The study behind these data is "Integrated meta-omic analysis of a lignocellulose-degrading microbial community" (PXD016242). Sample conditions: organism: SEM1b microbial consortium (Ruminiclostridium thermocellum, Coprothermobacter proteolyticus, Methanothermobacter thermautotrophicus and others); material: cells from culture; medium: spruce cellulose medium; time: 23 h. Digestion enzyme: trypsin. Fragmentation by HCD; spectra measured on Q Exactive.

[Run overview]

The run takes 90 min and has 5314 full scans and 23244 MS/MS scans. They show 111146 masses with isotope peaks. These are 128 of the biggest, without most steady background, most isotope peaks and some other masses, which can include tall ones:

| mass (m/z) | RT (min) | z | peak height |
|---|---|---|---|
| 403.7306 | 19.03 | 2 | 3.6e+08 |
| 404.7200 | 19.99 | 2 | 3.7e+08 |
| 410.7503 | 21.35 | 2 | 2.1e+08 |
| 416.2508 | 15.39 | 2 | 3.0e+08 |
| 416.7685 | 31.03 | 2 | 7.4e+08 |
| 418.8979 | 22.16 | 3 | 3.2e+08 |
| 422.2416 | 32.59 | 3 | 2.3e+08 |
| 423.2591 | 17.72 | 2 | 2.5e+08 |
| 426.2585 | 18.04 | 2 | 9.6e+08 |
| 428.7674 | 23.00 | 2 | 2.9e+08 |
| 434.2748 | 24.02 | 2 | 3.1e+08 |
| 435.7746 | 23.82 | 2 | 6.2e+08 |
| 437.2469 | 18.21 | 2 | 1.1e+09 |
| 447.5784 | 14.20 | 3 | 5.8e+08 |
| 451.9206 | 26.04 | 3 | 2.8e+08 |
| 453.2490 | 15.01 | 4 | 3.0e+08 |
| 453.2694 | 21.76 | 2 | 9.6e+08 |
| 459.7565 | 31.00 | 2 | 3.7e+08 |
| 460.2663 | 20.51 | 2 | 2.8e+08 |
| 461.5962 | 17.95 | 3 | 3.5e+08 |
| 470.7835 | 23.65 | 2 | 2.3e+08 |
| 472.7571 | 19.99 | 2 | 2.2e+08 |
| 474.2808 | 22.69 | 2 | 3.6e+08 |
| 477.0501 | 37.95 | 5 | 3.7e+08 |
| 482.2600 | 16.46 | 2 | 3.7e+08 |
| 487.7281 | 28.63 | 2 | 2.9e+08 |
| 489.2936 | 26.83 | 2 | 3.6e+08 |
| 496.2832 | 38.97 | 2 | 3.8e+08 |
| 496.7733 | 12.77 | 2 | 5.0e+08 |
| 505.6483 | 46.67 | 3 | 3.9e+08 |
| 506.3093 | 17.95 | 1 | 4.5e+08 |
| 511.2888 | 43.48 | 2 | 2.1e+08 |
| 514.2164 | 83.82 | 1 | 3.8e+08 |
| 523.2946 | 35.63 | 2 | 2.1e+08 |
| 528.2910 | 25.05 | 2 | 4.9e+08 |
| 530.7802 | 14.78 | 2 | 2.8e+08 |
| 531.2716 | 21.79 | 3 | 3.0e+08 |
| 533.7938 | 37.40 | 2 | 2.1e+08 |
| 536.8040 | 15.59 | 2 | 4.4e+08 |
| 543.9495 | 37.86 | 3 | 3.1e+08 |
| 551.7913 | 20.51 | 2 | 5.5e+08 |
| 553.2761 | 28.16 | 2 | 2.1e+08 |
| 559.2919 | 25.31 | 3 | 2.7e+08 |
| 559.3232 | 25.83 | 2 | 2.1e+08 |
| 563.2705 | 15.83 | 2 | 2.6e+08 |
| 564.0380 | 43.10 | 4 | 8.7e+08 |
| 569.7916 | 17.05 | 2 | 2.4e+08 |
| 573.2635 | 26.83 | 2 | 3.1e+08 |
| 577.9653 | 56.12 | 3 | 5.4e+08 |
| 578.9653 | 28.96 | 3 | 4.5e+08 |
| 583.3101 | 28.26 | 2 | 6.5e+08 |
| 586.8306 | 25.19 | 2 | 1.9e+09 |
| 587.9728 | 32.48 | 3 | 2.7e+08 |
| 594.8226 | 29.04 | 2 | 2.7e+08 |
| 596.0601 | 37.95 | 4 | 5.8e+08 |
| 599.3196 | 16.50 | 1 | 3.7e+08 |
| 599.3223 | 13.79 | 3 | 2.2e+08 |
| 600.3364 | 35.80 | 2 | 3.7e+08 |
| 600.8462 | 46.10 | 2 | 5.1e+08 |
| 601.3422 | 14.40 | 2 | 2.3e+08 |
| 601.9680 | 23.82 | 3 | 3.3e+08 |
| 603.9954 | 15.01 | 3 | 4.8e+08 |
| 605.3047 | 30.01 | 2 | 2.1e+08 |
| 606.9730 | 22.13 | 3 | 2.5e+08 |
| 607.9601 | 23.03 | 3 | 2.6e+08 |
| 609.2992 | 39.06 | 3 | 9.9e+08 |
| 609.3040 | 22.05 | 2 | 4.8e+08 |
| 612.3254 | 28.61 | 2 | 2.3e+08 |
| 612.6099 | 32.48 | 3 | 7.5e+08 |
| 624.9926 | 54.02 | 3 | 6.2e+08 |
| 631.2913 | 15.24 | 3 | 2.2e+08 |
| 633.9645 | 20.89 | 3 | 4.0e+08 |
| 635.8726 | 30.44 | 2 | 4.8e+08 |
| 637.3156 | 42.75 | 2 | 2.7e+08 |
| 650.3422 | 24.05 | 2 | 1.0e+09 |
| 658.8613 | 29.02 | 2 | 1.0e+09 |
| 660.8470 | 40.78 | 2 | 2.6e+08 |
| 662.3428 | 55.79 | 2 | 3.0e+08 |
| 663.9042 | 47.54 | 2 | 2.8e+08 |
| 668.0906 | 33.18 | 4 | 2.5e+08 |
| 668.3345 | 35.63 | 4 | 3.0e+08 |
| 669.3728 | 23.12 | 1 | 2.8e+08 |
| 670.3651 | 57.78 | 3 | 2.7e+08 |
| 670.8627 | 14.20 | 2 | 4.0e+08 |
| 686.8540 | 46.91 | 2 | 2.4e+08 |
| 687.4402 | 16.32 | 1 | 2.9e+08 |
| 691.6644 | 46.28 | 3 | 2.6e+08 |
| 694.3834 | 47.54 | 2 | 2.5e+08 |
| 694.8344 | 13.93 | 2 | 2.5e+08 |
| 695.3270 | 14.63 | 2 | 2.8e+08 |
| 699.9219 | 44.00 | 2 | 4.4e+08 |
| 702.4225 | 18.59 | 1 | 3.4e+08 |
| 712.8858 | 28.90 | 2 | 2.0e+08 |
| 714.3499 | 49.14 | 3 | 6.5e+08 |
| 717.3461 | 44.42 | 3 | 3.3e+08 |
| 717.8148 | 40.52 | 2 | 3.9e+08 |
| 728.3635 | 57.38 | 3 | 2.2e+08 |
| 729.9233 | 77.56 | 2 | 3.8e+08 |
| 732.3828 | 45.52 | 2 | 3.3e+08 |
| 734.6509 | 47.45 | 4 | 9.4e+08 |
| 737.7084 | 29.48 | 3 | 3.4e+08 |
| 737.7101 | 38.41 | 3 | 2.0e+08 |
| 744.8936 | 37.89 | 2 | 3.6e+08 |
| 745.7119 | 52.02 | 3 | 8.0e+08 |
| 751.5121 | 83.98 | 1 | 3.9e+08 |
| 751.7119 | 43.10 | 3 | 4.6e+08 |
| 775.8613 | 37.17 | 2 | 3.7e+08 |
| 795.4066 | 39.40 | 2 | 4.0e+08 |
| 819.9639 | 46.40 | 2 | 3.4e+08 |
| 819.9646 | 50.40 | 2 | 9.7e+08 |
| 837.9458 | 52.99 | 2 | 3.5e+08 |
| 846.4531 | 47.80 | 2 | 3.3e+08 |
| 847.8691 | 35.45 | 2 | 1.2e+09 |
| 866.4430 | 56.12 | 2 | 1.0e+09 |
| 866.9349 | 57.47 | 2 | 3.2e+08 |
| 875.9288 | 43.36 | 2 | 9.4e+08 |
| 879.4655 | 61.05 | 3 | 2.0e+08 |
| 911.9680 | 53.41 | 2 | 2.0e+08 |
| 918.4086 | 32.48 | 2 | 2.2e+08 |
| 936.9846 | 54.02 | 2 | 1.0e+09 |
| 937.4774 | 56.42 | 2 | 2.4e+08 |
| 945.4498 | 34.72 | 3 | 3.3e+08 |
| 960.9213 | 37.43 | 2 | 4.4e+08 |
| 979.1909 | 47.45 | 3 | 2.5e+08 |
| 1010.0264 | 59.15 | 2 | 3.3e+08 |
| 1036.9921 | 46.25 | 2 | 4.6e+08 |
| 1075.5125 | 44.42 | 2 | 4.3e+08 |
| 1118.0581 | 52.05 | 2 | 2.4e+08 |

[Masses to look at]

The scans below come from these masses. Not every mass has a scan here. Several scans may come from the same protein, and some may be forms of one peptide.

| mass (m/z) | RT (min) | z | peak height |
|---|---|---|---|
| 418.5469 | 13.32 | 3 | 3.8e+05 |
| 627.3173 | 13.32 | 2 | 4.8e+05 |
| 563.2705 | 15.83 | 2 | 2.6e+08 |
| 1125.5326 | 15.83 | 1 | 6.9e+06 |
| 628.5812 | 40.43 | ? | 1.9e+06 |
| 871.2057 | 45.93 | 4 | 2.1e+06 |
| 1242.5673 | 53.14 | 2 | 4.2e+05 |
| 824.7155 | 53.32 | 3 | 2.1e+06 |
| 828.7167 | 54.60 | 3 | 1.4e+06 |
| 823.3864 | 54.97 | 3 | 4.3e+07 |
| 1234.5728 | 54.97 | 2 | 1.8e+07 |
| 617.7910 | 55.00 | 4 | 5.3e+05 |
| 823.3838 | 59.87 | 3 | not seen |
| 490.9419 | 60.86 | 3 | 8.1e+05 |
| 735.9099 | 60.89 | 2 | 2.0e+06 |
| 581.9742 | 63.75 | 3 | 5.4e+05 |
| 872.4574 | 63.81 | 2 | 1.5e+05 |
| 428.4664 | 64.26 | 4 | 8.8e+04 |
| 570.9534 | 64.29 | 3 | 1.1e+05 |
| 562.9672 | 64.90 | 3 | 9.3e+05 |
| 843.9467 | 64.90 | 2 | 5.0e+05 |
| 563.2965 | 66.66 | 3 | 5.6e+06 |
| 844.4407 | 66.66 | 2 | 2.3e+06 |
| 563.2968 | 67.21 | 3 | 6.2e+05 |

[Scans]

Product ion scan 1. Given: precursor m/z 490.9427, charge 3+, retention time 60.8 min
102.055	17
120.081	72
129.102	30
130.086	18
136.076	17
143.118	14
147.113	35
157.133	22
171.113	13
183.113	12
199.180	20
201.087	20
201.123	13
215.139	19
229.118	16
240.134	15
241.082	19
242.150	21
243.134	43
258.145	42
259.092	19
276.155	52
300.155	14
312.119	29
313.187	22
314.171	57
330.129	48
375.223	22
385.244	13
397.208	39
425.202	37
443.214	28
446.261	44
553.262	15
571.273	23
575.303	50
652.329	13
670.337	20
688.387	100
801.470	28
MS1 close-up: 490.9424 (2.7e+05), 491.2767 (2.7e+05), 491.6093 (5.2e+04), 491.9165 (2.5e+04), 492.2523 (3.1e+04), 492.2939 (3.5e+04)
Shortlist:
1. EEAIQVILEAVEK [secure, 99%]
Interpreted peaks: 147.113 -> y1, 276.155 -> y2, 375.223 -> y3, 446.261 -> y4, 575.303 -> y5, 688.387 -> y6, 801.470 -> y7, 259.092 -> b2, 330.129 -> b3, 443.214 -> b4, 571.273 -> b5, 670.337 -> b6, 129.102 -> y1-H2O, 130.086 -> y1-NH3, 258.145 -> y2-H2O, 241.082 -> b2-H2O, 312.119 -> b3-H2O, 425.202 -> b4-H2O, 553.262 -> b5-H2O, 652.329 -> b6-H2O, 102.055 -> a1, 143.118 -> int(AV-CO), 171.113 -> int(AV), 201.087 -> int(EA), 201.123 -> int(VE-CO), 215.139 -> int(LE-CO), 229.118 -> int(VE), 242.150 -> int(IQ), 243.134 -> int(LE), 300.155 -> int(EAV), 313.187 -> int(AIQ), 314.171 -> int(EAI)

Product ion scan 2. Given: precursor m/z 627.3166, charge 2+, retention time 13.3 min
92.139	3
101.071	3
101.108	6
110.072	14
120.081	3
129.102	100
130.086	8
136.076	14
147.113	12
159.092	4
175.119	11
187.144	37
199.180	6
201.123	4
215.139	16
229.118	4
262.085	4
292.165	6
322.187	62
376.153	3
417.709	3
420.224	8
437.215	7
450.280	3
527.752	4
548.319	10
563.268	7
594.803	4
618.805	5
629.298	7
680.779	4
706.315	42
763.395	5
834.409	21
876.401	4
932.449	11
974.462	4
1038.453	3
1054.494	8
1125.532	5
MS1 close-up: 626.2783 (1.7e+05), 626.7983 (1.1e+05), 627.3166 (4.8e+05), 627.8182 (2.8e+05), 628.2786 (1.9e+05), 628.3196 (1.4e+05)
Shortlist:
1. KAGYKPGDDFR [secure, 99%]
Interpreted peaks: 175.119 -> y1, 322.187 -> y2, 437.215 -> y3, 706.315 -> y6, 834.409 -> y7, 417.709 -> y7^2, 1054.494 -> y9, 527.752 -> y9^2, 1125.532 -> y10, 563.268 -> y10^2, 420.224 -> b4, 548.319 -> b5, 932.449 -> b9, 101.108 -> a1, 618.805 -> precursor-NH3^2, 292.165 -> int(YK), 120.081 -> Imm-F, 136.076 -> Imm-Y

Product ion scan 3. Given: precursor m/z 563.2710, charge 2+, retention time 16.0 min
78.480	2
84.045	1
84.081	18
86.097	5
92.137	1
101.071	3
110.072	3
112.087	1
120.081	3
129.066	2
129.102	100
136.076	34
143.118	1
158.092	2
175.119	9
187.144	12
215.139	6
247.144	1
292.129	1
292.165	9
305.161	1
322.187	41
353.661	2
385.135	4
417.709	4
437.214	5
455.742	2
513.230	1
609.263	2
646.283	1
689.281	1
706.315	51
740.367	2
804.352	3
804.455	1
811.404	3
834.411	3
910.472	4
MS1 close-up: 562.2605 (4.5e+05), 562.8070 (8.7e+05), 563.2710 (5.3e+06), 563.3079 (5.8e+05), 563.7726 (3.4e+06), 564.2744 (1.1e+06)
Against scan 2, this peptide measures about 128.09 Da lighter. Recurring here: scan 2's y1, y2, y3, y6, y7 and y7^2. Moved by the same mass: that scan's b4 to 292.129 (b3 here), b9 to 804.352 (b8 here).
Shortlist:
1. AGYKPGDDFR [secure, 99%]
Interpreted peaks: 175.119 -> y1, 322.187 -> y2, 437.214 -> y3, 609.263 -> y5, 706.315 -> y6, 353.661 -> y6^2, 834.411 -> y7, 417.709 -> y7^2, 129.066 -> b2, 292.129 -> b3, 804.352 -> b8, 158.092 -> y1-NH3, 305.161 -> y2-NH3, 101.071 -> a2, 292.165 -> int(YK), 385.135 -> int(PGDD), 84.081 -> Imm-K-NH3, 112.087 -> Imm-R-NH3, 120.081 -> Imm-F, 136.076 -> Imm-Y

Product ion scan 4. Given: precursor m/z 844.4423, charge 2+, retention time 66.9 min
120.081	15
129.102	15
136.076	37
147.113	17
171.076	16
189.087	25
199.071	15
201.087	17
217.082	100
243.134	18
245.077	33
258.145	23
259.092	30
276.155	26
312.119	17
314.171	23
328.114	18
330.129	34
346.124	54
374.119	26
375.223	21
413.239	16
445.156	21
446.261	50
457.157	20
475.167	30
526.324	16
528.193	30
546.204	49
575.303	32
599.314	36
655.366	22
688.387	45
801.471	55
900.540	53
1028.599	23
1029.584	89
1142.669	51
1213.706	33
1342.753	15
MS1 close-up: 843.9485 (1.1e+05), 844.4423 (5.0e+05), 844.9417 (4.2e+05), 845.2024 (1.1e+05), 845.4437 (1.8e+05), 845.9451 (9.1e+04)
Against scan 1, this peptide measures about 217.06 Da heavier. Recurring here: that scan's y1, y2, y3, y4, y5, y6 and y7.
Shortlist:
1. TDEEAIQ[+0.9840]VILEAVEK [secure, 98%]
Interpreted peaks: 147.113 -> y1, 276.155 -> y2, 375.223 -> y3, 446.261 -> y4, 575.303 -> y5, 688.387 -> y6, 801.471 -> y7, 900.540 -> y8, 1029.584 -> y9, 1142.669 -> y10, 1213.706 -> y11, 1342.753 -> y12, 217.082 -> b2, 346.124 -> b3, 475.167 -> b4, 546.204 -> b5, 129.102 -> y1-H2O, 258.145 -> y2-H2O, 199.071 -> b2-H2O, 328.114 -> b3-H2O, 457.157 -> b4-H2O, 528.193 -> b5-H2O, 189.087 -> a2, 201.087 -> int(EA), 243.134 -> int(IQ[+0.9840]), 245.077 -> int(DE), 259.092 -> int(EE), 312.119 -> int(EEA-H2O), 314.171 -> int(EAI), 330.129 -> int(EEA), 374.119 -> int(DEE), 413.239 -> int(AIQ[+0.9840]V), 445.156 -> int(DEEA)

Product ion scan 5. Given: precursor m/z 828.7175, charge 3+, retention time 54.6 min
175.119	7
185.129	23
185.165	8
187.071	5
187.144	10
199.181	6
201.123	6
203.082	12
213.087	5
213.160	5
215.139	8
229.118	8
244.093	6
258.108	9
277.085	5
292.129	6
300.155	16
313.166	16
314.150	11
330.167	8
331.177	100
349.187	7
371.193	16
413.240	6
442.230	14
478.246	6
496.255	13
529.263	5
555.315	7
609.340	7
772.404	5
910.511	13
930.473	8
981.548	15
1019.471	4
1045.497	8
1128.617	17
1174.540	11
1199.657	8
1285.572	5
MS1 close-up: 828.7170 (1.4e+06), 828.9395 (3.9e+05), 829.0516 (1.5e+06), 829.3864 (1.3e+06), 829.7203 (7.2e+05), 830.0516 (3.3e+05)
Shortlist:
1. LAIDAASTEM[+15.9949]YQEDGTYLFW[+15.9949]K [favoured, 75%]
2. none of these [outside chance, 25%]
Interpreted peaks: 349.187 -> y2, 496.255 -> y3, 609.340 -> y4, 772.404 -> y5, 930.473 -> y7, 1045.497 -> y8, 1174.540 -> y9, 185.129 -> b2, 413.240 -> b4, 555.315 -> b6, 1019.471 -> b10, 331.177 -> y2-H2O, 478.246 -> y3-H2O, 1285.572 -> y10-NH3, 258.108 -> int(DAA), 300.155 -> int(AID), 371.193 -> int(AIDA)

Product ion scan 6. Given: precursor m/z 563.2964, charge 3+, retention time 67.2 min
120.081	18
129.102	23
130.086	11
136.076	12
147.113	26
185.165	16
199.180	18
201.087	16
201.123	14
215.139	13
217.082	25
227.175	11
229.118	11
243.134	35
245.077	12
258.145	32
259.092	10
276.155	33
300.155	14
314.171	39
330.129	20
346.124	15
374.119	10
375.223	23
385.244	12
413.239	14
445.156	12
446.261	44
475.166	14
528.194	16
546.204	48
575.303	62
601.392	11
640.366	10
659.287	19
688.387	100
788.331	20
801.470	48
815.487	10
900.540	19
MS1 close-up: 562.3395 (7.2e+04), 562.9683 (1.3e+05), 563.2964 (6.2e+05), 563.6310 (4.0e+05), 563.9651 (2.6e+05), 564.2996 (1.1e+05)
The same neutral mass as scan 4, in a different charge state and at about the same time. The peaks in common include scan 4's y1, y2, y3, y4, y5, y6, y7 and y8.
Shortlist:
1. TDEEAIQ[+0.9840]VILEAVEK [favoured, 80%]
2. TDEEAIQVILEAVEK isolated at M+1 [outside chance, 20%]
Interpreted peaks for the first candidate: 147.113 -> y1, 276.155 -> y2, 375.223 -> y3, 446.261 -> y4, 575.303 -> y5, 688.387 -> y6, 801.470 -> y7, 900.540 -> y8, 217.082 -> b2, 346.124 -> b3, 475.166 -> b4, 546.204 -> b5, 659.287 -> b6, 788.331 -> b7, 129.102 -> y1-H2O, 130.086 -> y1-NH3, 258.145 -> y2-H2O, 528.194 -> b5-H2O, 199.180 -> int(IL-CO), 201.087 -> int(EA), 201.123 -> int(Q[+0.9840]V-CO), 215.139 -> int(IQ[+0.9840]-CO), 227.175 -> int(IL), 229.118 -> int(Q[+0.9840]V), 243.134 -> int(IQ[+0.9840]), 245.077 -> int(DE), 259.092 -> int(EE), 300.155 -> int(EAV), 314.171 -> int(EAI), 330.129 -> int(EEA), 374.119 -> int(DEE), 413.239 -> int(AIQ[+0.9840]V), 445.156 -> int(DEEA)

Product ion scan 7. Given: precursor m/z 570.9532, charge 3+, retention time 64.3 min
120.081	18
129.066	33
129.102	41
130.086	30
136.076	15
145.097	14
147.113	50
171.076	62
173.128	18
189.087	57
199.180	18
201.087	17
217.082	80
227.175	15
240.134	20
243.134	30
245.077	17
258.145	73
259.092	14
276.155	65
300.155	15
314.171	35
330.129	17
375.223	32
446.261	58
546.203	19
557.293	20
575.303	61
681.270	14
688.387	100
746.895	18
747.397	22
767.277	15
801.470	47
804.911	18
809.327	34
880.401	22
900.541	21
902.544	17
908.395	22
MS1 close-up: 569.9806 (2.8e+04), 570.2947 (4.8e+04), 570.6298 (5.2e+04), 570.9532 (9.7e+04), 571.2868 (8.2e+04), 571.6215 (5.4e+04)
Relative to scan 4, the neutral mass is about 22.97 Da heavier. Shared peaks include that scan's y1, y2, y3, y4, y5, y6, y7 and y8.
Shortlist:
1. TDEEAIQVILEAVEK, carrying an aluminium ion in place of three protons (+23.958 Da) at an undetermined site [probable, 90%]
Interpreted peaks: 147.113 -> y1, 276.155 -> y2, 375.223 -> y3, 446.261 -> y4, 575.303 -> y5, 688.387 -> y6, 801.470 -> y7, 900.541 -> y8, 217.082 -> b2, 129.102 -> y1-H2O, 130.086 -> y1-NH3, 258.145 -> y2-H2O, 557.293 -> y5-H2O, 189.087 -> a2, 199.180 -> int(IL-CO), 201.087 -> int(EA), 227.175 -> int(IL), 243.134 -> int(LE), 245.077 -> int(DE), 300.155 -> int(EAV), 314.171 -> int(LEA)

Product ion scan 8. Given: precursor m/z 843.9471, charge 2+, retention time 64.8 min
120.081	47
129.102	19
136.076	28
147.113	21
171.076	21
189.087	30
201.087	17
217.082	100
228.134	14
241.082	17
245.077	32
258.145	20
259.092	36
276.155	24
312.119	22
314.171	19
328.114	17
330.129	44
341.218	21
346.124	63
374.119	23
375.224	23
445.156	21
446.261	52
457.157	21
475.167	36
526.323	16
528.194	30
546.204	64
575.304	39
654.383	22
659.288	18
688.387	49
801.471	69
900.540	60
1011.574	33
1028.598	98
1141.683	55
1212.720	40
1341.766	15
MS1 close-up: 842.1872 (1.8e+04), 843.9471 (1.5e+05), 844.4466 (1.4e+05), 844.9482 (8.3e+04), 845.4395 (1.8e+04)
Against scan 4, this peptide measures about 0.99 Da lighter. The peaks in common include that scan's y1, y2, y3, y4, y5, y6, y7 and y8. Shifted by that mass: that scan's y9 to 1028.598, y10 to 1141.683, y11 to 1212.720, y12 to 1341.766.
Shortlist:
1. TDEEAIQVILEAVEK [secure, 99%]
Interpreted peaks: 147.113 -> y1, 276.155 -> y2, 375.224 -> y3, 446.261 -> y4, 575.304 -> y5, 688.387 -> y6, 801.471 -> y7, 900.540 -> y8, 1028.598 -> y9, 1141.683 -> y10, 1212.720 -> y11, 1341.766 -> y12, 217.082 -> b2, 346.124 -> b3, 475.167 -> b4, 546.204 -> b5, 659.288 -> b6, 129.102 -> y1-H2O, 258.145 -> y2-H2O, 1011.574 -> y9-NH3, 328.114 -> b3-H2O, 457.157 -> b4-H2O, 528.194 -> b5-H2O, 189.087 -> a2, 201.087 -> int(EA), 228.134 -> int(QV), 241.082 -> int(EE-H2O), 245.077 -> int(DE), 259.092 -> int(EE), 312.119 -> int(EEA-H2O), 314.171 -> int(EAI), 330.129 -> int(EEA), 341.218 -> int(IQV), 374.119 -> int(DEE), 445.156 -> int(DEEA)

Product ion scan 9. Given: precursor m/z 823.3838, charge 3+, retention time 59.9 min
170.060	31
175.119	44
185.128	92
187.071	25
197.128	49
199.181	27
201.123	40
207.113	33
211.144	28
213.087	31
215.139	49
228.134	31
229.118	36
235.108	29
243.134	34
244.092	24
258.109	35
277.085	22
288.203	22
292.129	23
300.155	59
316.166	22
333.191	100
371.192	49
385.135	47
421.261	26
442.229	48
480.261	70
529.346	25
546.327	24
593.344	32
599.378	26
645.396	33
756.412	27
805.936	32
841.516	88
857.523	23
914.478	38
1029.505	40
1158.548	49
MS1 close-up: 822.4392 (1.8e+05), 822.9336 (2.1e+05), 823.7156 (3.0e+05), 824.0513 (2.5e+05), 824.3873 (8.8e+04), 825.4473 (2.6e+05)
Shortlist:
1. LAIDAASTEM[+15.9949]YQEDGTYLFWK [probable, 90%]
Interpreted peaks: 333.191 -> y2, 480.261 -> y3, 593.344 -> y4, 756.412 -> y5, 914.478 -> y7, 1029.505 -> y8, 1158.548 -> y9, 185.128 -> b2, 316.166 -> y2-NH3, 258.109 -> int(DAA), 300.155 -> int(AID), 371.192 -> int(AIDA)

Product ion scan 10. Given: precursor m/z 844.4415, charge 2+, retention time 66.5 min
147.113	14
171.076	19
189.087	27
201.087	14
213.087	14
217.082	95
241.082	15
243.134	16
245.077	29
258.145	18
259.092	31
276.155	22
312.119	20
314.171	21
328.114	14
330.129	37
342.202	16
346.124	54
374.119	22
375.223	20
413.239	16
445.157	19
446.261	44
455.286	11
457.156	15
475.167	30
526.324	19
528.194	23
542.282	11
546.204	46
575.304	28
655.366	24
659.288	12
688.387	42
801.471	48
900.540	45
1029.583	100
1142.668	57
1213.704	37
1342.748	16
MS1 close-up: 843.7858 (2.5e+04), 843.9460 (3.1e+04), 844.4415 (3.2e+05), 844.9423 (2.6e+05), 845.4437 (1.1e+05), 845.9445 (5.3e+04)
Same precursor as scan 4 and at about the same time. Recurring here: that scan's y5, y6, y7, y8, y9, y10, y11 and y12.
Shortlist:
1. TDEEAIQ[+0.9840]VILEAVEK [secure, 99%]
Interpreted peaks: 147.113 -> y1, 276.155 -> y2, 375.223 -> y3, 446.261 -> y4, 575.304 -> y5, 688.387 -> y6, 801.471 -> y7, 900.540 -> y8, 1029.583 -> y9, 1142.668 -> y10, 1213.704 -> y11, 1342.748 -> y12, 217.082 -> b2, 346.124 -> b3, 475.167 -> b4, 546.204 -> b5, 659.288 -> b6, 258.145 -> y2-H2O, 328.114 -> b3-H2O, 457.156 -> b4-H2O, 528.194 -> b5-H2O, 189.087 -> a2, 201.087 -> int(EA), 241.082 -> int(EE-H2O), 243.134 -> int(IQ[+0.9840]), 245.077 -> int(DE), 259.092 -> int(EE), 312.119 -> int(EEA-H2O), 314.171 -> int(EAI), 330.129 -> int(EEA), 342.202 -> int(IQ[+0.9840]V), 374.119 -> int(DEE), 413.239 -> int(AIQ[+0.9840]V), 445.157 -> int(DEEA), 455.286 -> int(IQ[+0.9840]VI)

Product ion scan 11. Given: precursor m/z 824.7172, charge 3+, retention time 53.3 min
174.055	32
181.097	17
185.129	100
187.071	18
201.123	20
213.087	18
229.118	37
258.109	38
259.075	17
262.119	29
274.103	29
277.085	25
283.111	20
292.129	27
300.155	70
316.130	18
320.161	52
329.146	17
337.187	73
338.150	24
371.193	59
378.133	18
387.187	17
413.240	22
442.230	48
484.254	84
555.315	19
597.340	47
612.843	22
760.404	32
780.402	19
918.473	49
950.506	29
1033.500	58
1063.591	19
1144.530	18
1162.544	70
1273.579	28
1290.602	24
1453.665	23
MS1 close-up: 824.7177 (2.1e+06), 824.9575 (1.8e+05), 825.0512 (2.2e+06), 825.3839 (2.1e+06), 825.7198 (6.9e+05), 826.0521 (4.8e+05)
Relative to scan 9, the neutral mass is about 4.00 Da heavier. Shared peaks include that scan's b2. Shifted by that mass: scan 9's y2 to 337.187, y3 to 484.254, y4 to 597.340, y5 to 760.404, y7 to 918.473.
Shortlist:
1. LAIDAASTEM[+15.9949]YQEDGTYLFW[+3.9949]K [probable, 90%]
Interpreted peaks: 337.187 -> y2, 484.254 -> y3, 597.340 -> y4, 760.404 -> y5, 918.473 -> y7, 1033.500 -> y8, 1162.544 -> y9, 1290.602 -> y10, 1453.665 -> y11, 185.129 -> b2, 413.240 -> b4, 555.315 -> b6, 320.161 -> y2-NH3, 1144.530 -> y9-H2O, 1273.579 -> y10-NH3, 187.071 -> int(DA), 201.123 -> int(ID-CO), 229.118 -> int(ID), 258.109 -> int(QE), 259.075 -> int(EM[+15.9949]-H2O), 274.103 -> int(DGT), 277.085 -> int(EM[+15.9949]), 292.129 -> int(YQ), 300.155 -> int(AID), 338.150 -> int(FW[+3.9949]), 371.193 -> int(AIDA), 378.133 -> int(TEM[+15.9949])

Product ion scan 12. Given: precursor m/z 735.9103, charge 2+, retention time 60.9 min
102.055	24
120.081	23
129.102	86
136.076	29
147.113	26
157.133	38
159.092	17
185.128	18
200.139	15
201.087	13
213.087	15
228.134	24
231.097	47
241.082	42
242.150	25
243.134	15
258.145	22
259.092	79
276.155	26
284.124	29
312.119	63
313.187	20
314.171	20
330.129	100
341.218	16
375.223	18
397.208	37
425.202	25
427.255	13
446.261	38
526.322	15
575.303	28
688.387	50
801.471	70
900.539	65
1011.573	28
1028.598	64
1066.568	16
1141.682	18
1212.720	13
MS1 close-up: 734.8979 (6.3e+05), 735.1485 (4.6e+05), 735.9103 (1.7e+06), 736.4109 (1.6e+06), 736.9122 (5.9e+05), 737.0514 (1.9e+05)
Same neutral mass as scan 1, at another charge and at about the same time. The peaks in common include that scan's b3, y1, y2, y3, y4, y5, y6 and y7.
Shortlist:
1. EEAIQVILEAVEK [secure, 99%]
Interpreted peaks: 147.113 -> y1, 276.155 -> y2, 375.223 -> y3, 446.261 -> y4, 575.303 -> y5, 688.387 -> y6, 801.471 -> y7, 900.539 -> y8, 1028.598 -> y9, 1141.682 -> y10, 1212.720 -> y11, 259.092 -> b2, 330.129 -> b3, 129.102 -> y1-H2O, 258.145 -> y2-H2O, 1011.573 -> y9-NH3, 241.082 -> b2-H2O, 312.119 -> b3-H2O, 425.202 -> b4-H2O, 102.055 -> a1, 231.097 -> a2, 157.133 -> int(AI-CO), 185.128 -> int(AI), 200.139 -> int(QV-CO), 201.087 -> int(EA), 228.134 -> int(QV), 242.150 -> int(IQ), 243.134 -> int(LE), 313.187 -> int(AIQ), 314.171 -> int(EAI), 341.218 -> int(IQV), 427.255 -> int(ILEA)

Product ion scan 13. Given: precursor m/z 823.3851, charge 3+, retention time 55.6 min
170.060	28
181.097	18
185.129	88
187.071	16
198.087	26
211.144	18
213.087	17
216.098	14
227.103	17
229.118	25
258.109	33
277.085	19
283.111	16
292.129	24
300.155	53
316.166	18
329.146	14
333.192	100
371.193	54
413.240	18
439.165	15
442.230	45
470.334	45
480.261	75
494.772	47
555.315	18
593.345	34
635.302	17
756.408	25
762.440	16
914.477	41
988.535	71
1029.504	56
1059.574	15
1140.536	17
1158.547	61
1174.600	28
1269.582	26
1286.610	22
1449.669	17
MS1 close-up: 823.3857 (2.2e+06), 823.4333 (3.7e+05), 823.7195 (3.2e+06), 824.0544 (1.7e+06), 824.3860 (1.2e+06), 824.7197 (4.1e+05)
The same precursor as scan 9, but 4 min earlier. The peaks in common include scan 9's b2, y2, y3, y4, y5, y7, y8 and y9.
Shortlist:
1. LAIDAASTEM[+15.9949]YQEDGTYLFWK [secure, 98%]
Interpreted peaks: 333.192 -> y2, 480.261 -> y3, 593.345 -> y4, 756.408 -> y5, 914.477 -> y7, 1029.504 -> y8, 1158.547 -> y9, 1286.610 -> y10, 1449.669 -> y11, 185.129 -> b2, 413.240 -> b4, 555.315 -> b6, 316.166 -> y2-NH3, 1140.536 -> y9-H2O, 1269.582 -> y10-NH3, 187.071 -> int(DA), 229.118 -> int(ID), 258.109 -> int(QE), 277.085 -> int(EM[+15.9949]), 292.129 -> int(YQ), 300.155 -> int(AID), 371.193 -> int(AIDA), 439.165 -> int(M[+15.9949]YQ)

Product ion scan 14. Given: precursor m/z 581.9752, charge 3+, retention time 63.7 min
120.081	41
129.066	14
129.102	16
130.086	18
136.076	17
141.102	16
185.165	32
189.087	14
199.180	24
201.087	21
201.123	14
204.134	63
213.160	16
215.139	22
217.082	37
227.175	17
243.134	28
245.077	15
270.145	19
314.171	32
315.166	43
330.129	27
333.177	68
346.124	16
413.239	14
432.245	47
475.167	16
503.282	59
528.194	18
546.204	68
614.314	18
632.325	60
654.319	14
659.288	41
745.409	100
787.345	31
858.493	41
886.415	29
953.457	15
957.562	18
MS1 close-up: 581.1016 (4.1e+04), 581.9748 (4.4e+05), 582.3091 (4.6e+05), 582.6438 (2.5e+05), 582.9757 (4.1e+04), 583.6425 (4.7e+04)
Against scan 8, this peptide measures about 57.02 Da heavier. Shared peaks include scan 8's b2, b3, b4, b5 and b6. Shifted by that mass: that scan's y2 to 333.177, y3 to 432.245, y4 to 503.282, y5 to 632.325, y6 to 745.409.
Shortlist:
1. TDEEAIQVILEAVE[+57.0215]K [uncertain, 50%]
2. TDEEAIQVILEAVEK[+57.0215] [outside chance, 25%]
3. none of these [outside chance, 25%]
Interpreted peaks for the first candidate: 333.177 -> y2, 432.245 -> y3, 503.282 -> y4, 632.325 -> y5, 745.409 -> y6, 858.493 -> y7, 957.562 -> y8, 217.082 -> b2, 346.124 -> b3, 475.167 -> b4, 546.204 -> b5, 659.288 -> b6, 787.345 -> b7, 886.415 -> b8, 129.102 -> y1-H2O, 130.086 -> y1-NH3, 315.166 -> y2-H2O, 614.314 -> y5-H2O, 528.194 -> b5-H2O, 189.087 -> a2, 185.165 -> int(VI-CO), 199.180 -> int(IL-CO), 201.087 -> int(EA), 213.160 -> int(VI), 215.139 -> int(LE-CO), 227.175 -> int(IL), 243.134 -> int(LE), 245.077 -> int(DE), 314.171 -> int(EAI), 330.129 -> int(EEA), 413.239 -> int(LEAV)

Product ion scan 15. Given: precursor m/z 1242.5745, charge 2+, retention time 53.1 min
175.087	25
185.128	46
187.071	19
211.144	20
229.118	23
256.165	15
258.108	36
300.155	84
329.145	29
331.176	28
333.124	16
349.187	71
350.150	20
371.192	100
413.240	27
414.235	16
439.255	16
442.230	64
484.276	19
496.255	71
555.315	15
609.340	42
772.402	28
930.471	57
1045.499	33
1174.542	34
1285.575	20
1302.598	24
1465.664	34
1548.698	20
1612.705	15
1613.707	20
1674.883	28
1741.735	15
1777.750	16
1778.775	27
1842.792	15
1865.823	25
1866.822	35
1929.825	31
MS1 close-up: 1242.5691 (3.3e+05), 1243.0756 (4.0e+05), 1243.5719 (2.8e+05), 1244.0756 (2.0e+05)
Compared with scan 13, the neutral mass is about 16.00 Da heavier. Shared peaks include scan 13's b2, b4 and b6. Moved by the same mass: that scan's y2 to 349.187, y3 to 496.255, y4 to 609.340, y5 to 772.402, y7 to 930.471.
Shortlist:
1. LAIDAASTEM[+15.9949]YQEDGTYLFW[+15.9949]K [favoured, 75%]
2. none of these [outside chance, 25%]
Interpreted peaks: 349.187 -> y2, 496.255 -> y3, 609.340 -> y4, 772.402 -> y5, 930.471 -> y7, 1045.499 -> y8, 1174.542 -> y9, 1302.598 -> y10, 1465.664 -> y11, 1612.705 -> y12, 1741.735 -> y13, 1842.792 -> y14, 1929.825 -> y15, 185.128 -> b2, 413.240 -> b4, 484.276 -> b5, 555.315 -> b6, 331.176 -> y2-H2O, 1285.575 -> y10-NH3, 1548.698 -> y12-CH4SO, 1865.823 -> y15-CH4SO, 187.071 -> int(DA), 229.118 -> int(ID), 258.108 -> int(QE), 300.155 -> int(AID), 350.150 -> int(FW[+15.9949]), 371.192 -> int(AIDA), 1613.707 -> y12 13C, 1866.822 -> y15-CH4SO 13C

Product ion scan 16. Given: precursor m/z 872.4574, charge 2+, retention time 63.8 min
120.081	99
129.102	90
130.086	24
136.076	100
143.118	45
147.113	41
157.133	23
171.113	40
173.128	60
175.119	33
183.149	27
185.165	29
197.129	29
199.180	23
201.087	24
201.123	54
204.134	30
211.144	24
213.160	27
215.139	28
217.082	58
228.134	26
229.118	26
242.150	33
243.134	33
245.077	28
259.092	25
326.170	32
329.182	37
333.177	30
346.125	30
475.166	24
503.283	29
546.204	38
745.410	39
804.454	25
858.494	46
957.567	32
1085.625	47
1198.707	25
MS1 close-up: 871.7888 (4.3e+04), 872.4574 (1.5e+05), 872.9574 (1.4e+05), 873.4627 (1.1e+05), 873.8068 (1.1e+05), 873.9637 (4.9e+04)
Compared with scan 8, the neutral mass is about 57.02 Da heavier. The peaks in common include scan 8's b2, b3, b4, b5 and y1. Moved by the same mass: scan 8's y2 to 333.177, y4 to 503.283, y6 to 745.410, y7 to 858.494, y8 to 957.567.
Shortlist:
1. TDEEAIQVILEAVE[+57.0215]K [favoured, 75%]
2. none of these [outside chance, 25%]
Interpreted peaks: 147.113 -> y1, 333.177 -> y2, 503.283 -> y4, 745.410 -> y6, 858.494 -> y7, 957.567 -> y8, 1085.625 -> y9, 1198.707 -> y10, 217.082 -> b2, 346.125 -> b3, 475.166 -> b4, 546.204 -> b5, 129.102 -> y1-H2O, 130.086 -> y1-NH3

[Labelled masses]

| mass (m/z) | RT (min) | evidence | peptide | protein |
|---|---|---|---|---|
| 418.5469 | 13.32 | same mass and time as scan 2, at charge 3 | KAGYKPGDDFR | eno |
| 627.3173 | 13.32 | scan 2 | KAGYKPGDDFR | eno |
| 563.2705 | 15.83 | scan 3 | AGYKPGDDFR | eno |
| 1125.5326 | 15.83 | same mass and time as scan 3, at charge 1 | AGYKPGDDFR | eno |
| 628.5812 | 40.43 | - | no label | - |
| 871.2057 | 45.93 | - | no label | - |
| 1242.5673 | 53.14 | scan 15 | LAIDAASTEM[+15.9949]YQEDGTYLFW[+15.9949]K (uncertain) | eno, if the peptide is right |
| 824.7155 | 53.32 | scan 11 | LAIDAASTEM[+15.9949]YQEDGTYLFW[+3.9949]K | eno |
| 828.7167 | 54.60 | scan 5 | LAIDAASTEM[+15.9949]YQEDGTYLFW[+15.9949]K (uncertain) | eno, if the peptide is right |
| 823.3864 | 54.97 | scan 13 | LAIDAASTEM[+15.9949]YQEDGTYLFWK | eno |
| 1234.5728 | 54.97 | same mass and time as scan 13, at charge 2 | LAIDAASTEM[+15.9949]YQEDGTYLFWK | eno |
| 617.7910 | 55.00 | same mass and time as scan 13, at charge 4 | LAIDAASTEM[+15.9949]YQEDGTYLFWK | eno |
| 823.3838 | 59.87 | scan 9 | LAIDAASTEM[+15.9949]YQEDGTYLFWK | eno |
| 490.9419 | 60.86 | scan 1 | EEAIQVILEAVEK | eno |
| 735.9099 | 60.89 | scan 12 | EEAIQVILEAVEK | eno |
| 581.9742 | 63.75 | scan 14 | TDEEAIQVILEAVE[+57.0215]K (uncertain) | eno, if the peptide is right |
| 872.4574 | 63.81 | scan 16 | TDEEAIQVILEAVE[+57.0215]K (uncertain) | eno, if the peptide is right |
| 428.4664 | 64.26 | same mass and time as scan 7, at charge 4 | TDEEAIQVILEAVEK, carrying an aluminium ion in place of three protons (+23.958 Da) at an undetermined site | eno |
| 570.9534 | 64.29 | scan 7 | TDEEAIQVILEAVEK, carrying an aluminium ion in place of three protons (+23.958 Da) at an undetermined site | eno |
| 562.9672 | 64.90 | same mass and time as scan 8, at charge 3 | TDEEAIQVILEAVEK | eno |
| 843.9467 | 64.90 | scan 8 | TDEEAIQVILEAVEK | eno |
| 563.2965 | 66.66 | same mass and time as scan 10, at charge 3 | TDEEAIQ[+0.9840]VILEAVEK | eno |
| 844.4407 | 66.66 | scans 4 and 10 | TDEEAIQ[+0.9840]VILEAVEK | eno |
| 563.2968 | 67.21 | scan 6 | TDEEAIQ[+0.9840]VILEAVEK (uncertain) | eno |

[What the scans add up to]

- Scans 1, 2, 3, 4, 6, 7, 8, 9, 10, 11, 12 and 13: 5 peptides of Enolase (eno, A3DBQ5, Acetivibrio thermocellus). These scans cover residues 217-262 of its 433 residues. Scans 5, 14, 15 and 16 may belong here too.